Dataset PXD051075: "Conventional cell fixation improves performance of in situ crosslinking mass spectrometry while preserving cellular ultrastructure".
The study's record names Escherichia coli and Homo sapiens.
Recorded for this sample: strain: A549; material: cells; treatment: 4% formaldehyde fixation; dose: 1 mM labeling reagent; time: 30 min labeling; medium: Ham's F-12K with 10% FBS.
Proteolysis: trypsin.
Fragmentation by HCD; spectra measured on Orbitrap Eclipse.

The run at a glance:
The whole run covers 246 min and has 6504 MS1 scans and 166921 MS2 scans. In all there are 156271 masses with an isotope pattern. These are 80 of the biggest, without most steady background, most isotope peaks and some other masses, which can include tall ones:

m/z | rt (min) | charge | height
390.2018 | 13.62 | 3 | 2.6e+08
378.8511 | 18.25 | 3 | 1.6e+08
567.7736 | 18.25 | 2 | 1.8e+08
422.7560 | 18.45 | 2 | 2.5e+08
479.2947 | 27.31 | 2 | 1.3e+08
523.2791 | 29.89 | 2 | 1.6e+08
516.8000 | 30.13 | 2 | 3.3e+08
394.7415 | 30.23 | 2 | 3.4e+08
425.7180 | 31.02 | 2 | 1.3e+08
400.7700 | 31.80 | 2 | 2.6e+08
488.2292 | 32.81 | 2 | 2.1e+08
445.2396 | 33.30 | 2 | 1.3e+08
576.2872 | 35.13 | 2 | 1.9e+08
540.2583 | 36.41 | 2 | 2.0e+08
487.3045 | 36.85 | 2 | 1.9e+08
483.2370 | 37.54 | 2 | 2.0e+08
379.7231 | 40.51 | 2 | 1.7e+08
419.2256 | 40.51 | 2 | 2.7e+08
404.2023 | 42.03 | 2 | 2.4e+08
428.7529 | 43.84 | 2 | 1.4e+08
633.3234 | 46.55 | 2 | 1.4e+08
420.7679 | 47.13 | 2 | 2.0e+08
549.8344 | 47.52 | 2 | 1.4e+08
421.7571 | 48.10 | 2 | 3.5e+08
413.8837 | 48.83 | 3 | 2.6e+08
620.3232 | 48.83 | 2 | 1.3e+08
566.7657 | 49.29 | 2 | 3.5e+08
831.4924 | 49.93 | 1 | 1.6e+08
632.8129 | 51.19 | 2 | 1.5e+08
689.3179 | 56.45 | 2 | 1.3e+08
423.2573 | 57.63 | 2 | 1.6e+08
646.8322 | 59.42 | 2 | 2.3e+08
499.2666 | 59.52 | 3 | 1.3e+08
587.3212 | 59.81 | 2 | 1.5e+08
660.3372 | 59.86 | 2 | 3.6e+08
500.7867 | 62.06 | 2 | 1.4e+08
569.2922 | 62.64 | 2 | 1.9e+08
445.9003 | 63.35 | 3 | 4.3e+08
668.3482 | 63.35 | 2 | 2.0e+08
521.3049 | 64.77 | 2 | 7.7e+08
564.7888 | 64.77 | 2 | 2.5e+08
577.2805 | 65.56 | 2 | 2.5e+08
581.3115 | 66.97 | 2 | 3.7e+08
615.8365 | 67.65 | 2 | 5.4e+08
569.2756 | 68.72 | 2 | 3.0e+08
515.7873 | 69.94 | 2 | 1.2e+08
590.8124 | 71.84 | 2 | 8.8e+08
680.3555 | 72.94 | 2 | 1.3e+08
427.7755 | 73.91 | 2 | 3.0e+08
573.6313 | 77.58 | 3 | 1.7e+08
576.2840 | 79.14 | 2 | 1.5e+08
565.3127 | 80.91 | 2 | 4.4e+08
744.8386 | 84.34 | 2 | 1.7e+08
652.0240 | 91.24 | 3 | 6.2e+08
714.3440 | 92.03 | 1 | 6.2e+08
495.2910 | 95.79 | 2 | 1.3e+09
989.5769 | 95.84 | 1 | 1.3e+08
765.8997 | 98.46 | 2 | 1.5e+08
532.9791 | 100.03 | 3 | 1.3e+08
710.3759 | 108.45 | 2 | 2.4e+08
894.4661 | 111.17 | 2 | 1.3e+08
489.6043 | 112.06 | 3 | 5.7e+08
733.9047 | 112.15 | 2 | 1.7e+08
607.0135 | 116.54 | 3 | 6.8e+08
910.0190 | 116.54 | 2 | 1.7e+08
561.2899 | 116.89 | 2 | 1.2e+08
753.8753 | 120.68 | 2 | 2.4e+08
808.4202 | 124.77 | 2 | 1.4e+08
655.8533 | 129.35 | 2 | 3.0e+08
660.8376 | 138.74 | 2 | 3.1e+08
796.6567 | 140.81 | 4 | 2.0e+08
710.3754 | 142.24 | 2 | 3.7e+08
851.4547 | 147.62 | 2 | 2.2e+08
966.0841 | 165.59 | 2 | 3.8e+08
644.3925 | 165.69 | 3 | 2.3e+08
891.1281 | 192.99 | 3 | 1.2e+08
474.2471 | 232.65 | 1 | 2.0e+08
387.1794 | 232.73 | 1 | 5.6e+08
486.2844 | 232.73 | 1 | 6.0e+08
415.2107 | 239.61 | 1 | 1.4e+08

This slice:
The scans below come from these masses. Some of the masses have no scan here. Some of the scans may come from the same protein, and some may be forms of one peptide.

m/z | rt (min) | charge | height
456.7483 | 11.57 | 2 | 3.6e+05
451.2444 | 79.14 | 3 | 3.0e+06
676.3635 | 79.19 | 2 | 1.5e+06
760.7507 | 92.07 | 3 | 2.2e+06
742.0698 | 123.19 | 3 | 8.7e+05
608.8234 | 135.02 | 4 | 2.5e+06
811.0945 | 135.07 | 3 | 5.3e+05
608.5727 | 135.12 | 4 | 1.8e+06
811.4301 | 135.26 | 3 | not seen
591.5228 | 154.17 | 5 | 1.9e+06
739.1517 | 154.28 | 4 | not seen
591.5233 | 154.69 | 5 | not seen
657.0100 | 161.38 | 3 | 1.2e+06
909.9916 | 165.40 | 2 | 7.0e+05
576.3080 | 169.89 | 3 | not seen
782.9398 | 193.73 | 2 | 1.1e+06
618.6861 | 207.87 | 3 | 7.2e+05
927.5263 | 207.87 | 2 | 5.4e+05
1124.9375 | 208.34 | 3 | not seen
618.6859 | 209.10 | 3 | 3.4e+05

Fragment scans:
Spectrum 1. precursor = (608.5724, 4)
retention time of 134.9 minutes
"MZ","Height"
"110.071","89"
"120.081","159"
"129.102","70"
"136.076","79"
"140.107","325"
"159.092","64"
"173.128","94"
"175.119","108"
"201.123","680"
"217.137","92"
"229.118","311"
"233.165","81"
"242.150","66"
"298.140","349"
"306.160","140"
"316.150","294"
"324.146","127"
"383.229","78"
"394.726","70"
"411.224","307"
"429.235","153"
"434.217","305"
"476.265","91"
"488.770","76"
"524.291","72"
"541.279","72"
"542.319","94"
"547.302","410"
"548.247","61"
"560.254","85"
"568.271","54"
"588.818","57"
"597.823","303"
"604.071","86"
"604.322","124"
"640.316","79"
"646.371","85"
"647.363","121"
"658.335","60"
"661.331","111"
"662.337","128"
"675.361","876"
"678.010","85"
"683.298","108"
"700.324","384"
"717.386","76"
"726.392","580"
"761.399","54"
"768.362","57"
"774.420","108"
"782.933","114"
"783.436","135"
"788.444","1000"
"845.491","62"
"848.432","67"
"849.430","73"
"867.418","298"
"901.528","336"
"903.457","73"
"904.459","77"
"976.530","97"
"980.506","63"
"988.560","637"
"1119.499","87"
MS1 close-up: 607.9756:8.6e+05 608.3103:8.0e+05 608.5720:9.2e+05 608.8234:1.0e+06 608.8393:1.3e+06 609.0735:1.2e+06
Peaks accounted for: 976.530 y9, 488.770 y9^2+, 524.291 y10^2+ +A, 597.823 y11^2+ +F, 647.363 y12^2+ +V, 726.392 y14^2+ +TG, 782.933 y15^2+ +L, 324.146 b2 +HW, 568.271 b4 +ML, 683.298 b5 +D, 867.418 b6 +K[Propionyl], 434.217 b6^2+, 980.506 b7 +L, 541.279 b8^2+ +T, 129.102 y1-18, 588.818 y11-18^2+, 717.386 y14-18^2+, 774.420 y15-17^2+, 604.071 parent-18^4+, 604.322 parent-17^4+, 110.071 H immonium, 120.081 F immonium, 159.092 W immonium, 783.436 y15^2+ 13C
Top hit: HWMLDK[Propionyl]LTGVFAPRPSTGPHK
Confidence: 90%
Other contenders: -
Protein: Small ribosomal subunit protein eS4, X isoform (RPS4X, P62701) (or a close relative)

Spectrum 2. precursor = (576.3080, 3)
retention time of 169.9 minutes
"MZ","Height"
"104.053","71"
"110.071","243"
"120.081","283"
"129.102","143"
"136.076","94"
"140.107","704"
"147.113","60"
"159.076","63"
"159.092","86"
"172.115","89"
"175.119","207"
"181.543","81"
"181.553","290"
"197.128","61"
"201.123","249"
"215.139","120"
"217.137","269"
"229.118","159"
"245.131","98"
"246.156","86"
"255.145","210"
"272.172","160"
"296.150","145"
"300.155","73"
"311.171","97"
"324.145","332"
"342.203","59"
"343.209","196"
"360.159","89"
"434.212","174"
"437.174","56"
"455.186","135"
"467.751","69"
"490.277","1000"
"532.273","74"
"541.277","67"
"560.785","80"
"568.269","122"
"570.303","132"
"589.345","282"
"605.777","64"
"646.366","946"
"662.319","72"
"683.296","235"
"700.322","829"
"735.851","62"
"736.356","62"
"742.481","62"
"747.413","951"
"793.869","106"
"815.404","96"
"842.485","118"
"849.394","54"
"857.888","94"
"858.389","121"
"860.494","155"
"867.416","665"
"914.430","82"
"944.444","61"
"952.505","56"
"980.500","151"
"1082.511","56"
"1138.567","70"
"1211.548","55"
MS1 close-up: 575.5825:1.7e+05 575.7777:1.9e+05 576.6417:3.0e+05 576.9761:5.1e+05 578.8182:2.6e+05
Relative to scan 1, this peptide measures about 704.36 Da lighter. Recurring here: scan 1's b2, b4, b5, b6, b6^2+, b7 and b8^2+. Moved by the same mass: scan 1's y9 to 272.172 (y2 here).
Peaks accounted for: 175.119 y1 +R, 272.172 y2 +P, 343.209 y3 +A, 490.277 y4 +F, 589.345 y5 +V, 646.366 y6 +G, 747.413 y7 +T, 860.494 y8 +L, 324.145 b2 +HW, 455.186 b3 +M, 568.269 b4 +L, 683.296 b5 +D, 867.416 b6 +K[Propionyl], 434.212 b6^2+, 980.500 b7 +L, 541.277 b8^2+ +T, 1138.567 b9 +G, 255.145 y2-17, 842.485 y8-18, 437.174 b3-18, 532.273 b8-18^2+, 560.785 b9-18^2+, 296.150 a2, 952.505 a7, 570.303 parent-18^3+, 159.076 internal TG, 197.128 internal LT-18, 201.123 internal LD-28, 215.139 internal LT, 217.137 internal ML-28, 229.118 internal LD, 245.131 internal ML, 300.155 internal DK[Propionyl], 360.159 internal MLD, 104.053 M immonium, 110.071 H immonium, 120.081 F immonium, 159.092 W immonium
Top hit: HWMLDK[Propionyl]LTGVFAPR
Confidence: 90%
Other contenders: -
Protein: Small ribosomal subunit protein eS4, X isoform (RPS4X, P62701) (or a close relative)

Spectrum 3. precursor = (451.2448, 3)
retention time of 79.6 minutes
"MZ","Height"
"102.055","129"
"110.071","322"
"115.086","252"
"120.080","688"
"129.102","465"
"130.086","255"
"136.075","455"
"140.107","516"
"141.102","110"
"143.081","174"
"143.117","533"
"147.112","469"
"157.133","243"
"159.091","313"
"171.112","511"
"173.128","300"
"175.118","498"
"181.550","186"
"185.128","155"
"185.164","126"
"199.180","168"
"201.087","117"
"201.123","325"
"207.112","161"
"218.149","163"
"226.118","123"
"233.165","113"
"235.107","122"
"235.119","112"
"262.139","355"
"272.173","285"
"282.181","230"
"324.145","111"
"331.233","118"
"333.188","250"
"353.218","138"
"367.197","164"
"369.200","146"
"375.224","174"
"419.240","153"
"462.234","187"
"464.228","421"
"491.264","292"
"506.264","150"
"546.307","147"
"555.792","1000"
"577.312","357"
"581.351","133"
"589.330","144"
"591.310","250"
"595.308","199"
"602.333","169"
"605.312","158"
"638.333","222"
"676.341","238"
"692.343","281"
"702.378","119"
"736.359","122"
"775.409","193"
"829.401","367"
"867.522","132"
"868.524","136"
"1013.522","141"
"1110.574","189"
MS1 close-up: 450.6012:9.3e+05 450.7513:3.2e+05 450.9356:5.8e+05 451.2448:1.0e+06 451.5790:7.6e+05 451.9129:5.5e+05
Peaks accounted for: 147.112 y1 +K, 262.139 y2 +D, 375.224 y3 +L, 506.264 y4 +M, 692.343 y5 +W, 829.401 y6 +H, 1013.522 y7 +K[Propionyl], 1110.574 y8 +P, 555.792 y8^2+, 591.310 y9^2+ +A, 171.112 b2 +VA, 129.102 y1-18, 130.086 y1-17, 143.117 a2, 353.218 internal APK[Propionyl], 419.240 internal PK[Propionyl]H, 736.359 internal PK[Propionyl]HWM, 110.071 H immonium, 159.091 W immonium
Top hit: VAAPK[Propionyl]HWMLDK
Confidence: 90%
Other contenders: -
Protein: Small ribosomal subunit protein eS4, X isoform (RPS4X, P62701) (or a close relative)

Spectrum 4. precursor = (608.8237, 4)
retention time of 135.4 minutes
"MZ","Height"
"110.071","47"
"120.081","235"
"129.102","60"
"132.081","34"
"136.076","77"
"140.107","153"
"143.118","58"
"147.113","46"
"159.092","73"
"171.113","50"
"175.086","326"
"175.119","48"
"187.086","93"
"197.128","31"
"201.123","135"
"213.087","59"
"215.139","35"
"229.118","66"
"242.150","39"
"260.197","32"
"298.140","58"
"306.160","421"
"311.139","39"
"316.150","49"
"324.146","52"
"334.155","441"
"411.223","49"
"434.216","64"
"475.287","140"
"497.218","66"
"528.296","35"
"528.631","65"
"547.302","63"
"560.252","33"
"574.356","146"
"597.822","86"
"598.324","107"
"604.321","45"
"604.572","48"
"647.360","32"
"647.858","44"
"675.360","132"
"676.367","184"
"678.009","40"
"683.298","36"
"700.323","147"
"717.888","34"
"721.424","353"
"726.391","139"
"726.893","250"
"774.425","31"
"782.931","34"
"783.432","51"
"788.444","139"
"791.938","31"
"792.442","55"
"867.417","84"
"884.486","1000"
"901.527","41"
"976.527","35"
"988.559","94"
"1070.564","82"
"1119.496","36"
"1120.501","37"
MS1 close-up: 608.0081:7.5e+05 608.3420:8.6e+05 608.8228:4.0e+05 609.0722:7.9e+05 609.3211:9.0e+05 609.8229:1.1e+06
Peaks accounted for: 147.113 y1 +K, 976.527 y9, 597.822 y11^2+ +FA, 647.360 y12^2+ +V, 726.391 y14^2+ +TG, 782.931 y15^2+ +L, 324.146 b2 +HW, 683.298 b5 +MLD, 867.417 b6 +K[Propionyl], 434.216 b6^2+, 129.102 y1-18, 774.425 y15-17^2+, 604.321 parent-17^4+, 110.071 H immonium, 120.081 F immonium, 159.092 W immonium, 598.324 y11^2+ 13C, 604.572 parent-17^4+ 13C, 647.858 y12^2+ 13C, 726.893 y14^2+ 13C, 783.432 y15^2+ 13C
Top hit: HWMLDK[Propionyl]LTGVFAPRPSTGPHK selected as M+1
Confidence: 40%
Other contenders: -
Protein: Small ribosomal subunit protein eS4, X isoform (RPS4X, P62701) (or a close relative), if the peptide is right

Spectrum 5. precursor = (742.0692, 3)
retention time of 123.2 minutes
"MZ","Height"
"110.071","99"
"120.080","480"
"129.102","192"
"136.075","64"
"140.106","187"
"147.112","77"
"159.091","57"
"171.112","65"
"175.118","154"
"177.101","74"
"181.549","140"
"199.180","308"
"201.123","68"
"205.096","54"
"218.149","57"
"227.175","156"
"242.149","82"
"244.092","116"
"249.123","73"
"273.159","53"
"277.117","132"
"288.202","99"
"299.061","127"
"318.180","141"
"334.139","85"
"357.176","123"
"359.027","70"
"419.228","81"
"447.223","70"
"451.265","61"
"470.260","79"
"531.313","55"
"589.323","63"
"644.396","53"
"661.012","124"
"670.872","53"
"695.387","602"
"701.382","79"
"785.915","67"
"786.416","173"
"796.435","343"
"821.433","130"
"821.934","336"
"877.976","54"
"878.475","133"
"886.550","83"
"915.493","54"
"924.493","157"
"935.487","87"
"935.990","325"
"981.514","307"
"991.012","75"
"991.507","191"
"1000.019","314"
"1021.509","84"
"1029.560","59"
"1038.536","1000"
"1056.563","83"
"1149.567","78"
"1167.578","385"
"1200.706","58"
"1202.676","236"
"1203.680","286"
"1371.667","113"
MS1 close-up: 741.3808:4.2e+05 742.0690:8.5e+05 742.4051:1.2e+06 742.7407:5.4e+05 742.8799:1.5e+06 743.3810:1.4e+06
Peaks accounted for: 147.112 y1 +K, 218.149 y2 +A, 531.313 y4 +K[Propionyl]E, 644.396 y5 +L, 1202.676 y10, 785.915 y14^2+, 821.433 y15^2+ +A, 877.976 y16^2+ +I, 935.487 y17^2+ +D, 227.175 b2 +IL, 470.260 b4 +QD, 129.102 y1-18, 201.123 y2-17, 991.012 y18-17^2+, 199.180 a2, 357.176 internal LQD, 110.071 H immonium, 120.080 F immonium, 1203.680 y10 13C
Top hit: ILQDIASGSHPFSQVLK[Propionyl]EAK
Confidence: 85%
Other contenders: -
Protein: NADH-ubiquinone oxidoreductase 75 kDa subunit, mitochondrial (NDUFS1, P28331)

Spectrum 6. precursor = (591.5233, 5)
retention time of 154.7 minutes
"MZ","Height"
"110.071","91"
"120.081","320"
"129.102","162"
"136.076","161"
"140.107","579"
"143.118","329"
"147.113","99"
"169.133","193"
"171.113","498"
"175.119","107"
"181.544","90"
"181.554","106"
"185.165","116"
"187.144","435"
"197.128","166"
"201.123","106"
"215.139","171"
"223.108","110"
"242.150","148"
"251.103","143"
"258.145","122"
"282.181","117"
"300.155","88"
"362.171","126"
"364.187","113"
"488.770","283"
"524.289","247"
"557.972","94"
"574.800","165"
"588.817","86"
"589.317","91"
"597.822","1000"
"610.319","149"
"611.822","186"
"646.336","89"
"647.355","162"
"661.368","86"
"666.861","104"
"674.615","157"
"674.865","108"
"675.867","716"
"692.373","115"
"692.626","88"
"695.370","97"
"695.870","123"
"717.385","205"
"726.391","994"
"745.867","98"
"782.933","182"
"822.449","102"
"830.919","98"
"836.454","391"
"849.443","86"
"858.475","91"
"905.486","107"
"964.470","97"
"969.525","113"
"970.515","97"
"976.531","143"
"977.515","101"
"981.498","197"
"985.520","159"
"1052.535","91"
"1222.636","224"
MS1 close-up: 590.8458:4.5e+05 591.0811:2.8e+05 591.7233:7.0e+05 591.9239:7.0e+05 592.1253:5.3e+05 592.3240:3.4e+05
Relative to scan 1, the neutral mass is about 522.32 Da heavier. Shared peaks include scan 1's y9, y9^2+, y10^2+, y11^2+, y12^2+, y14^2+ and y15^2+. Shifted by that mass, divided by the ion's charge: scan 1's b6^2+ to 695.370 (b11^2+ here).
Peaks accounted for: 147.113 y1 +K, 976.531 y9, 488.770 y9^2+, 524.289 y10^2+ +A, 597.822 y11^2+ +F, 647.355 y12^2+ +V, 675.867 y13^2+ +G, 726.391 y14^2+ +T, 782.933 y15^2+ +L, 171.113 b2 +VA, 242.150 b3 +A, 695.370 b11^2+, 692.373 b18^3+, 129.102 y1-18, 588.817 y11-18^2+, 666.861 y13-18^2+, 717.385 y14-18^2+, 143.118 a2, 187.144 internal LT-28, 197.128 internal LT-18, 215.139 internal LT, 258.145 internal TGV, 282.181 internal PK[Propionyl], 300.155 internal DK[Propionyl], 849.443 internal PK[Propionyl]HWML, 110.071 H immonium, 120.081 F immonium, 589.317 y11-18^2+ 13C, 695.870 b11^2+ 13C
Top hit: VAAPK[Propionyl]HWMLDK[Propionyl]LTGVFAPRPSTGPHK
Confidence: 85%
Other contenders: -
Protein: Small ribosomal subunit protein eS4, X isoform (RPS4X, P62701) (or a close relative)

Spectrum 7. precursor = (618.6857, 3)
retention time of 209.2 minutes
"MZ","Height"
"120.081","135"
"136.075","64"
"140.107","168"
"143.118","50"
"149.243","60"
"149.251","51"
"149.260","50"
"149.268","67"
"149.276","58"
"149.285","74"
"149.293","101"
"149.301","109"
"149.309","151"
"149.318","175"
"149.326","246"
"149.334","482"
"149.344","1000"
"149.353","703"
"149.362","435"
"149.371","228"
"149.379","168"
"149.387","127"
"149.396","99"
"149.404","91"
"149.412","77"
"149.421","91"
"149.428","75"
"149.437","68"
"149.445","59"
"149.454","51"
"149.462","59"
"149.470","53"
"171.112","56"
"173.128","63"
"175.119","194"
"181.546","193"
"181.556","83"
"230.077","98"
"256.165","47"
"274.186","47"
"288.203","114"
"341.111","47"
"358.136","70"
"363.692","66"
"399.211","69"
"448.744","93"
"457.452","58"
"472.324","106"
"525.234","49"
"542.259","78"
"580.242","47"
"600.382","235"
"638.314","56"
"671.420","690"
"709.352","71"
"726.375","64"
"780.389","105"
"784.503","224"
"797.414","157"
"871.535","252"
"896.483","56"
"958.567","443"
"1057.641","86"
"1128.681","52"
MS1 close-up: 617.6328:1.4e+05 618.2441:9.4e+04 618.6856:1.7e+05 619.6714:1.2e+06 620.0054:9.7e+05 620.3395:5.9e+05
Peaks accounted for: 175.119 y1 +R, 288.203 y2 +I, 472.324 y3 +K[Propionyl], 600.382 y4 +Q, 671.420 y5 +A, 784.503 y6 +I, 871.535 y7 +S, 958.567 y8 +S, 1057.641 y9 +V, 1128.681 y10 +A, 230.077 b2 +ND, 358.136 b4 +GA, 542.259 b6 +AI, 726.375 b8 +LA, 797.414 b9 +A, 896.483 b10 +V, 341.111 b4-17, 525.234 b6-17, 638.314 b7-17, 709.352 b8-17, 780.389 b9-17, 256.165 internal AAI
Top hit: NDGAAILAAVSSIAQK[Propionyl]IR
Confidence: 90%
Other contenders: -
Protein: NADH-ubiquinone oxidoreductase 75 kDa subunit, mitochondrial (NDUFS1, P28331)

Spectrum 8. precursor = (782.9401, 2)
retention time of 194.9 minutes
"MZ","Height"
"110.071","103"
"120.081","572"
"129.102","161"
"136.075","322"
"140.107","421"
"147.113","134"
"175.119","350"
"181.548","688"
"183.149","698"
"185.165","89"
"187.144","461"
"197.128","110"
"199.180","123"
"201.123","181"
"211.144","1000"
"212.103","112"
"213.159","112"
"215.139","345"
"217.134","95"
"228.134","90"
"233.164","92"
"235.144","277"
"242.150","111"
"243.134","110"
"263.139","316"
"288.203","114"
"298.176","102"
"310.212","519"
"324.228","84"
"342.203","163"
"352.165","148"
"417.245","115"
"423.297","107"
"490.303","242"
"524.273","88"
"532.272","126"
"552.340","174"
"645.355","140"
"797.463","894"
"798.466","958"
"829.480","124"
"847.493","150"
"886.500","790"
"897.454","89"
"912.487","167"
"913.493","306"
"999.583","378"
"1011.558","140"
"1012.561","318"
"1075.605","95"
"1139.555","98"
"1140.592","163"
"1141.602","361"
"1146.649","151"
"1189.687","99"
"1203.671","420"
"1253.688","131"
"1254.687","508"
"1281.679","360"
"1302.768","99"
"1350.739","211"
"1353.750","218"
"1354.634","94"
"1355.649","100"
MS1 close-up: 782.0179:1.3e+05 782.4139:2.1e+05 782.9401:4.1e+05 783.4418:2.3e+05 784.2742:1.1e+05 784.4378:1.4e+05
Peaks accounted for: 175.119 y1 +R, 288.203 y2 +L, 417.245 y3 +E, 532.272 y4 +D, 645.355 y5 +I, 829.480 y6 +K[Propionyl], 886.500 y7 +G, 999.583 y8 +L, 1146.649 y9 +F, 1203.671 y10 +G, 1350.739 y11 +F, 215.139 b2 +TL, 197.128 b2-18, 187.144 a2, 352.165 internal FGF, 120.081 F immonium
Top hit: TLFGFLGK[Propionyl]IDELR
Confidence: 90%
Other contenders: -
Protein: Serine/arginine-rich splicing factor 11 (SRSF11, Q05519)

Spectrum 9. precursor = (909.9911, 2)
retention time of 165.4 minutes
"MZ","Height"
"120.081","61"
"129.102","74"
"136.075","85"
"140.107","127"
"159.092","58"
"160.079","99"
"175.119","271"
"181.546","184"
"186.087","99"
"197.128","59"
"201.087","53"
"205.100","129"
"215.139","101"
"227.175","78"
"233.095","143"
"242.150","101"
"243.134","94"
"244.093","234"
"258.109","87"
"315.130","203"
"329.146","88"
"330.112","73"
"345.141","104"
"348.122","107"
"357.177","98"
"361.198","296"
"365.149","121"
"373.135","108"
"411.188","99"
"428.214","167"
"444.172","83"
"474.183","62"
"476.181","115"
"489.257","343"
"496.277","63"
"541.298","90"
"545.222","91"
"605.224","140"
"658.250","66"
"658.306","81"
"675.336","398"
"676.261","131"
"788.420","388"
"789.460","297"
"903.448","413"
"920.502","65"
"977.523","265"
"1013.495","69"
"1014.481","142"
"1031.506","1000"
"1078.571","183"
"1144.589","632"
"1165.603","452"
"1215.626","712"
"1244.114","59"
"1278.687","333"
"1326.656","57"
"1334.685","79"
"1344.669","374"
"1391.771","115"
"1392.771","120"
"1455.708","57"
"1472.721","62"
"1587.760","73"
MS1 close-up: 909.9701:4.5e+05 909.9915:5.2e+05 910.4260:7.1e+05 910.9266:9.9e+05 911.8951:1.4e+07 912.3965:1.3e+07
Peaks accounted for: 175.119 y1 +R, 789.460 y7, 920.502 y8 +M, 977.523 y9 +G, 1078.571 y10 +T, 1165.603 y11 +S, 1278.687 y12 +L, 1391.771 y13 +L, 186.087 b2 +AN, 315.130 b3 +E, 428.214 b4 +L, 541.298 b5 +L, 411.188 b4-17, 1013.495 b10-17, 357.177 internal NEL, 120.081 F immonium, 1392.771 y13 13C
Top hit: ANELLLSTGMPGSFLIR
Confidence: 99%
Other contenders: -
Protein: SH2 domain-containing protein 4A (SH2D4A, Q9H788)
Likely co-fragmented peptide: MTDQEAIQDLWQWR, 2+, precursor 910.42. Ions: 233.095 b2, 348.122 b3, 361.198 y2, 476.181 b4, 489.257 y3, 605.224 b5, 675.336 y4, 676.261 b6, 788.420 y5, 903.448 y6, 1031.506 y7, 1144.589 y8, 1215.626 y9, 1344.669 y10, 1472.721 y11, 1587.760 y12

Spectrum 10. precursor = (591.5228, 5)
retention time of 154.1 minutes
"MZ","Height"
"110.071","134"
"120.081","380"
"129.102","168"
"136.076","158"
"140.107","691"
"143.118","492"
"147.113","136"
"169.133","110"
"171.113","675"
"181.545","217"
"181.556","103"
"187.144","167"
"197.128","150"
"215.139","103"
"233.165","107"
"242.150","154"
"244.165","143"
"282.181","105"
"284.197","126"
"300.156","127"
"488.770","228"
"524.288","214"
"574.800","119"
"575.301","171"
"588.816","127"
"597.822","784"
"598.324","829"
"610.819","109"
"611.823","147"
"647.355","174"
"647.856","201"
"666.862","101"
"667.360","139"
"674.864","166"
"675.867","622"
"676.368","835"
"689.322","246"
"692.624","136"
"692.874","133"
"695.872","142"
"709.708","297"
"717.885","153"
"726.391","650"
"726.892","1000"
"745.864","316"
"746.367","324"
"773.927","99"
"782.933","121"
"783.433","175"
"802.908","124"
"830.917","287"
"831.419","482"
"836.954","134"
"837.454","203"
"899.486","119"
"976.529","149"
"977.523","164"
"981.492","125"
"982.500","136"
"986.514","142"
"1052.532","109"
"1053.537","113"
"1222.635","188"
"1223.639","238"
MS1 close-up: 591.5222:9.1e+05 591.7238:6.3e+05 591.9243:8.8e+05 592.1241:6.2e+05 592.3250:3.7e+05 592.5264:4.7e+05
Peaks accounted for: 147.113 y1 +K, 976.529 y9, 488.770 y9^2+, 524.288 y10^2+ +A, 597.822 y11^2+ +F, 647.355 y12^2+ +V, 675.867 y13^2+ +G, 726.391 y14^2+ +T, 782.933 y15^2+ +L, 171.113 b2 +VA, 242.150 b3 +A, 129.102 y1-18, 588.816 y11-18^2+, 666.862 y13-18^2+, 667.360 y13-17^2+, 773.927 y15-18^2+, 143.118 a2, 110.071 H immonium, 120.081 F immonium, 598.324 y11^2+ 13C, 647.856 y12^2+ 13C, 676.368 y13^2+ 13C, 726.892 y14^2+ 13C, 783.433 y15^2+ 13C
Top hit: VAAPK[Propionyl]HWMLDK[Propionyl]LTGVFAPRPSTGPHK
Confidence: 35%
Other contenders: -
Protein: Small ribosomal subunit protein eS4, X isoform (RPS4X, P62701) (or a close relative), if the peptide is right

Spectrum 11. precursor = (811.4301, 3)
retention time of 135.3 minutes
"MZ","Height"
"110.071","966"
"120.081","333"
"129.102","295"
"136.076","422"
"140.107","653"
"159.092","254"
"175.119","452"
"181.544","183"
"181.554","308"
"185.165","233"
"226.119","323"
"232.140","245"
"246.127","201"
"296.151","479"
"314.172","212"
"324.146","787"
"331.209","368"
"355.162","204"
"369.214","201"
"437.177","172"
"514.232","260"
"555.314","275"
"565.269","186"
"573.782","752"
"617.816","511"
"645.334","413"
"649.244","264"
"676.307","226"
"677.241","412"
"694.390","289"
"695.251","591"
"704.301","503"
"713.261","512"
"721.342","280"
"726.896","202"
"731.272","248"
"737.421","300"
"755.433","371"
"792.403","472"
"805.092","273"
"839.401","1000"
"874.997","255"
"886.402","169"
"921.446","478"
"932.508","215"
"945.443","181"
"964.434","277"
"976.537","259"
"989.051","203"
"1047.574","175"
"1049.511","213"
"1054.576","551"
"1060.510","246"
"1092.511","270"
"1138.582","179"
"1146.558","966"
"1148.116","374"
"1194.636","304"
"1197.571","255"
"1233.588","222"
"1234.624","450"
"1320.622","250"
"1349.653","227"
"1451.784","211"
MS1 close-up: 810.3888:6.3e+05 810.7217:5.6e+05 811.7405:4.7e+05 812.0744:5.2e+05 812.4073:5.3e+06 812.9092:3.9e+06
Peaks accounted for: 976.537 y9, 1047.574 y10 +A, 1194.636 y11 +F, 1451.784 y14 +TGV, 874.997 y16^2+ +K[Propionyl]L, 932.508 y17^2+ +D, 989.051 y18^2+ +L, 1054.576 y19^2+ +M, 324.146 b2 +HW, 1138.582 b9, 129.102 y1-18, 437.177 b3-18, 296.151 a2, 805.092 parent-18^3+, 110.071 H immonium, 120.081 F immonium, 159.092 W immonium
Top hit: HWMLDK[Propionyl]LTGVFAPRPSTGPHK selected as M+1
Confidence: 40%
Other contenders: -
Protein: Small ribosomal subunit protein eS4, X isoform (RPS4X, P62701) (or a close relative), if the peptide is right

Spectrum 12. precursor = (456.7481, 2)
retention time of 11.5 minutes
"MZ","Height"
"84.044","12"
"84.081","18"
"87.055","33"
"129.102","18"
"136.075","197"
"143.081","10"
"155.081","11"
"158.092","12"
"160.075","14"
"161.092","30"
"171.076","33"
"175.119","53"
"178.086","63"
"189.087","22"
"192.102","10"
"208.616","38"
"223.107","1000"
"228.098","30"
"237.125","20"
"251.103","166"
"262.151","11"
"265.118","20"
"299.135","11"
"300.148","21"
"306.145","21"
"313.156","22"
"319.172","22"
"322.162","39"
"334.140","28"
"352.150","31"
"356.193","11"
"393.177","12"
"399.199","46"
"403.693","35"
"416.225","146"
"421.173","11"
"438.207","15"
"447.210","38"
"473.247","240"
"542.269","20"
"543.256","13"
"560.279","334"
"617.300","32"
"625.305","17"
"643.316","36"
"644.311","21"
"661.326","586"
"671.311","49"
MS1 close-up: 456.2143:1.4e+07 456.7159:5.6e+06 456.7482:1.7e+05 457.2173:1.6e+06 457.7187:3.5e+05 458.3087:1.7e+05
Peaks accounted for: 175.119 y1 +R, 262.151 y2 +S, 319.172 y3 +G, 416.225 y4 +P, 473.247 y5 +G, 237.125 y5^2+, 143.081 b2 +AA, 158.092 y1-17, 399.199 y4-17
Top hit: AASLPGPGSR
Confidence: 98%
Other contenders: -
Protein: Serine/threonine-protein kinase haspin (HASPIN, Q8TF76)

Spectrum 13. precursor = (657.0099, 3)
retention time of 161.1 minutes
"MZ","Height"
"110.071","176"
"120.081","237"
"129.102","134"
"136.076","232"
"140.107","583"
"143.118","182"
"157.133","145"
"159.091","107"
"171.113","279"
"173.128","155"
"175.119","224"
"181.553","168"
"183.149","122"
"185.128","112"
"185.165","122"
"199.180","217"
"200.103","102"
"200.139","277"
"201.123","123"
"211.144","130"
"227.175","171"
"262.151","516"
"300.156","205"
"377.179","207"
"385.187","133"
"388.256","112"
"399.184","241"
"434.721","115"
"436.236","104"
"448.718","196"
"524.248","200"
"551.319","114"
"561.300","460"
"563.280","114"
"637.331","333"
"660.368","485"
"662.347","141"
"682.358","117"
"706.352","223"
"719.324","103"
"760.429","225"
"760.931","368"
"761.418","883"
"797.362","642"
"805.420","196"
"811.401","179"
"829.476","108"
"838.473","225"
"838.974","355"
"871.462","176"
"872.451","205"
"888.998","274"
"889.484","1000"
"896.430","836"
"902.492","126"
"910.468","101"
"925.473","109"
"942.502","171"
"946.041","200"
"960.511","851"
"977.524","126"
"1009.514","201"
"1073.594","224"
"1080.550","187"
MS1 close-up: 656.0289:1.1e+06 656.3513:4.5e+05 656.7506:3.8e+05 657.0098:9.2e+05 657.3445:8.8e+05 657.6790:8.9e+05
Peaks accounted for: no assignments
Top hit: unassigned

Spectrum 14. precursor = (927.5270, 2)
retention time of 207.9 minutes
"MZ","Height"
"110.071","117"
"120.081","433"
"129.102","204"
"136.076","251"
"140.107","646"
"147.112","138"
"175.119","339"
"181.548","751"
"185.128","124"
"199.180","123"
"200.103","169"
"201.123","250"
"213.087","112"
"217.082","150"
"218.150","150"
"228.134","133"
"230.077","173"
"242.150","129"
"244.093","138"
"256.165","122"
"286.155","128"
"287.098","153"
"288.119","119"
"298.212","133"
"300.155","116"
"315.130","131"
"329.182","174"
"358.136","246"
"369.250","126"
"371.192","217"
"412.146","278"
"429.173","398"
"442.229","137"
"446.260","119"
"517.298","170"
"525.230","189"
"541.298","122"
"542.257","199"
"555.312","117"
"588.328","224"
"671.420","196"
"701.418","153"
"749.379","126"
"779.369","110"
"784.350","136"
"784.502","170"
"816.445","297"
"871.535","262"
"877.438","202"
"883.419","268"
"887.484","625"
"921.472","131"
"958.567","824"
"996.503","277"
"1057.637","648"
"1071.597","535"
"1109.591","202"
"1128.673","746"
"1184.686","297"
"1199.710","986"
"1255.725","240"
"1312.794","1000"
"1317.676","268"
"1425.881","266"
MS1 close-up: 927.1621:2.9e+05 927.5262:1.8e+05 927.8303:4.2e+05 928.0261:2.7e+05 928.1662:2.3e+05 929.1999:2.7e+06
The same neutral mass as scan 7, in a different charge state. Recurring here: that scan's b6, y1, y5, y6, y7, y8, y9 and y10.
Peaks accounted for: 175.119 y1 +R, 671.420 y5, 784.502 y6 +I, 871.535 y7 +S, 958.567 y8 +S, 1057.637 y9 +V, 1128.673 y10 +A, 1199.710 y11 +A, 1312.794 y12 +L, 1425.881 y13 +I, 230.077 b2 +ND, 287.098 b3 +G, 358.136 b4 +A, 429.173 b5 +A, 542.257 b6 +I, 412.146 b5-17, 525.230 b6-17, 185.128 internal AI, 200.103 internal AQ, 201.123 internal SI, 242.150 internal AAV, 244.093 internal DGA, 256.165 internal AAI, 298.212 internal K[Propionyl]I, 315.130 internal DGAA, 329.182 internal AAVS, 369.250 internal AAIL
Top hit: NDGAAILAAVSSIAQK[Propionyl]IR
Confidence: 85%
Other contenders: -
Protein: NADH-ubiquinone oxidoreductase 75 kDa subunit, mitochondrial (NDUFS1, P28331)

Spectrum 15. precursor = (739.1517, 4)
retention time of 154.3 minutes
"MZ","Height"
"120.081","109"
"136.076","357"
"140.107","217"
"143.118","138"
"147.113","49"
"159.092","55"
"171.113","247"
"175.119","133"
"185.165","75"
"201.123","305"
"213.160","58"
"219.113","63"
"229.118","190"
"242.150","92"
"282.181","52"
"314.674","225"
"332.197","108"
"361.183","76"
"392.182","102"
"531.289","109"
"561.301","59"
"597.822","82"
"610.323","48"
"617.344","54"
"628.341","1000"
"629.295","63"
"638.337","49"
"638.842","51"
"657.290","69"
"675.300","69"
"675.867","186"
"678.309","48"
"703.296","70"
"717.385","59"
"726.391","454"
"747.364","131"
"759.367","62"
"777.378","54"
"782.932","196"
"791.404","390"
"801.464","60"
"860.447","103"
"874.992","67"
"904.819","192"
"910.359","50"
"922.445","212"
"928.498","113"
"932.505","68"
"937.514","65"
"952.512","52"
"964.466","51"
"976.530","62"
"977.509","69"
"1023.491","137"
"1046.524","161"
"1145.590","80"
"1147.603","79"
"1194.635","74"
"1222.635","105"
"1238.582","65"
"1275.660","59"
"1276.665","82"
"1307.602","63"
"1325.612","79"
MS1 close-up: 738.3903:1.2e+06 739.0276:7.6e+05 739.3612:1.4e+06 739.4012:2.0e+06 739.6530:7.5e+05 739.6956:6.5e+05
Peaks accounted for: 147.113 y1 +K, 976.530 y9, 1194.635 y11 +FA, 597.822 y11^2+, 675.867 y13^2+ +GV, 726.391 y14^2+ +T, 782.932 y15^2+ +L, 874.992 y16^2+ +K[Propionyl], 932.505 y17^2+ +D, 1147.603 y20^2+ +WML, 904.819 y23^3+ +PK[Propionyl]H, 928.498 y24^3+ +A, 171.113 b2 +VA, 242.150 b3 +A, 977.509 b8, 638.842 y12-17^2+, 717.385 y14-18^2+, 143.118 a2, 120.081 F immonium, 159.092 W immonium
Top hit: VAAPK[Propionyl]HWMLDK[Propionyl]LTGVFAPRPSTGPHK
Confidence: 40%
Other contenders: -
Protein: Small ribosomal subunit protein eS4, X isoform (RPS4X, P62701) (or a close relative), if the peptide is right

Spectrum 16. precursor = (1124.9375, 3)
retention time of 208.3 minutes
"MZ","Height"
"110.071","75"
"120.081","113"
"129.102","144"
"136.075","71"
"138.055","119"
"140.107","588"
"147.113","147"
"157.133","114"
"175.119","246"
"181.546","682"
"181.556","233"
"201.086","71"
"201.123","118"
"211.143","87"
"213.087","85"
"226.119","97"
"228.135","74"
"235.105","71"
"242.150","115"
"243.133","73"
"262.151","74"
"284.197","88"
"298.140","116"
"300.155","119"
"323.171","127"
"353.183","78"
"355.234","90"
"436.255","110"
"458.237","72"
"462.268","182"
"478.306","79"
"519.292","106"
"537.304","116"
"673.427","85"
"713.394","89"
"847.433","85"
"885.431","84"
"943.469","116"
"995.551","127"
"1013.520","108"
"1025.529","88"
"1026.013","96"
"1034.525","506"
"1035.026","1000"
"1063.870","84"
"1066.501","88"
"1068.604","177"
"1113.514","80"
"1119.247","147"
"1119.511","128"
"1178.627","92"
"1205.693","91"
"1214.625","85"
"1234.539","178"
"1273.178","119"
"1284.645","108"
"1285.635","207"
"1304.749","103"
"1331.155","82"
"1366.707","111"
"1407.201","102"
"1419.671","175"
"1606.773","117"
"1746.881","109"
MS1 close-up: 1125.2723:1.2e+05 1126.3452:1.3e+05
Peaks accounted for: 175.119 y1 +R, 262.151 y2 +S, 462.268 y4 +SI, 1119.511 y9, 1234.539 y10 +D, 1034.525 y17^2+, 995.551 b9, 1205.693 b11 +PL, 1304.749 b12 +V, 1025.529 y17-18^2+, 1026.013 y17-17^2+, 300.155 internal LAD, 323.171 internal PPQ, 355.234 internal QLL, 436.255 internal PPQL, 537.304 internal PPQLT, 120.081 F immonium, 136.075 Y immonium, 1035.026 y17^2+ 13C
Top hit: LVNQQLLADPLVPPQLTIK[Propionyl]DFYMTDSISR selected as M+1
Confidence: 40%
Other contenders: -
Protein: NADH-ubiquinone oxidoreductase 75 kDa subunit, mitochondrial (NDUFS1, P28331), if the peptide is right

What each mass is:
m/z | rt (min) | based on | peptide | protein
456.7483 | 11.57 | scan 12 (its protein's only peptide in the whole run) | AASLPGPGSR | HASPIN (rests on one peptide)
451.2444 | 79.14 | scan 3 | VAAPK[Propionyl]HWMLDK | RPS4X (or a close relative)
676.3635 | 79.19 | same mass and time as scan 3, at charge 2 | VAAPK[Propionyl]HWMLDK | RPS4X (or a close relative)
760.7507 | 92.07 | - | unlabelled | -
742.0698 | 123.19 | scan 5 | ILQDIASGSHPFSQVLK[Propionyl]EAK | NDUFS1
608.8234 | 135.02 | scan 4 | HWMLDK[Propionyl]LTGVFAPRPSTGPHK selected as M+1 (only a guess) | RPS4X (or a close relative), if the peptide is right
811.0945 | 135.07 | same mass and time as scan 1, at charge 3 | HWMLDK[Propionyl]LTGVFAPRPSTGPHK | RPS4X (or a close relative)
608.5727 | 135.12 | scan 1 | HWMLDK[Propionyl]LTGVFAPRPSTGPHK | RPS4X (or a close relative)
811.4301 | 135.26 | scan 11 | HWMLDK[Propionyl]LTGVFAPRPSTGPHK selected as M+1 (only a guess) | RPS4X (or a close relative), if the peptide is right
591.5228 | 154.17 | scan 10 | VAAPK[Propionyl]HWMLDK[Propionyl]LTGVFAPRPSTGPHK (only a guess) | RPS4X (or a close relative), if the peptide is right
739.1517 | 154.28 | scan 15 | VAAPK[Propionyl]HWMLDK[Propionyl]LTGVFAPRPSTGPHK (only a guess) | RPS4X (or a close relative), if the peptide is right
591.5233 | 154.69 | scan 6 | VAAPK[Propionyl]HWMLDK[Propionyl]LTGVFAPRPSTGPHK | RPS4X (or a close relative)
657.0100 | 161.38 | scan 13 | unlabelled | -
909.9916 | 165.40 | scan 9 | ANELLLSTGMPGSFLIR | SH2D4A
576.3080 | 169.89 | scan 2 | HWMLDK[Propionyl]LTGVFAPR | RPS4X (or a close relative)
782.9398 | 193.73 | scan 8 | TLFGFLGK[Propionyl]IDELR | SRSF11
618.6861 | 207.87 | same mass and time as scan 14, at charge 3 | NDGAAILAAVSSIAQK[Propionyl]IR | NDUFS1
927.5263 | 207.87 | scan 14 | NDGAAILAAVSSIAQK[Propionyl]IR | NDUFS1
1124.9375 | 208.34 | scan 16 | LVNQQLLADPLVPPQLTIK[Propionyl]DFYMTDSISR selected as M+1 (only a guess) | NDUFS1, if the peptide is right
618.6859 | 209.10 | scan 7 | NDGAAILAAVSSIAQK[Propionyl]IR | NDUFS1

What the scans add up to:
- Scans 1, 2, 3 and 6: 4 peptides of Small ribosomal subunit protein eS4, X isoform (RPS4X, P62701). These scans cover residues 12-37 of its 263 residues. Each could also come from a close relative. Scans 4, 10, 11 and 15 may belong here too.
- Scans 5, 7 and 14: 2 peptides of NADH-ubiquinone oxidoreductase 75 kDa subunit, mitochondrial (NDUFS1, P28331). These scans cover residues 451-470 and 484-501 of its 727 residues. Scan 16 may belong here too.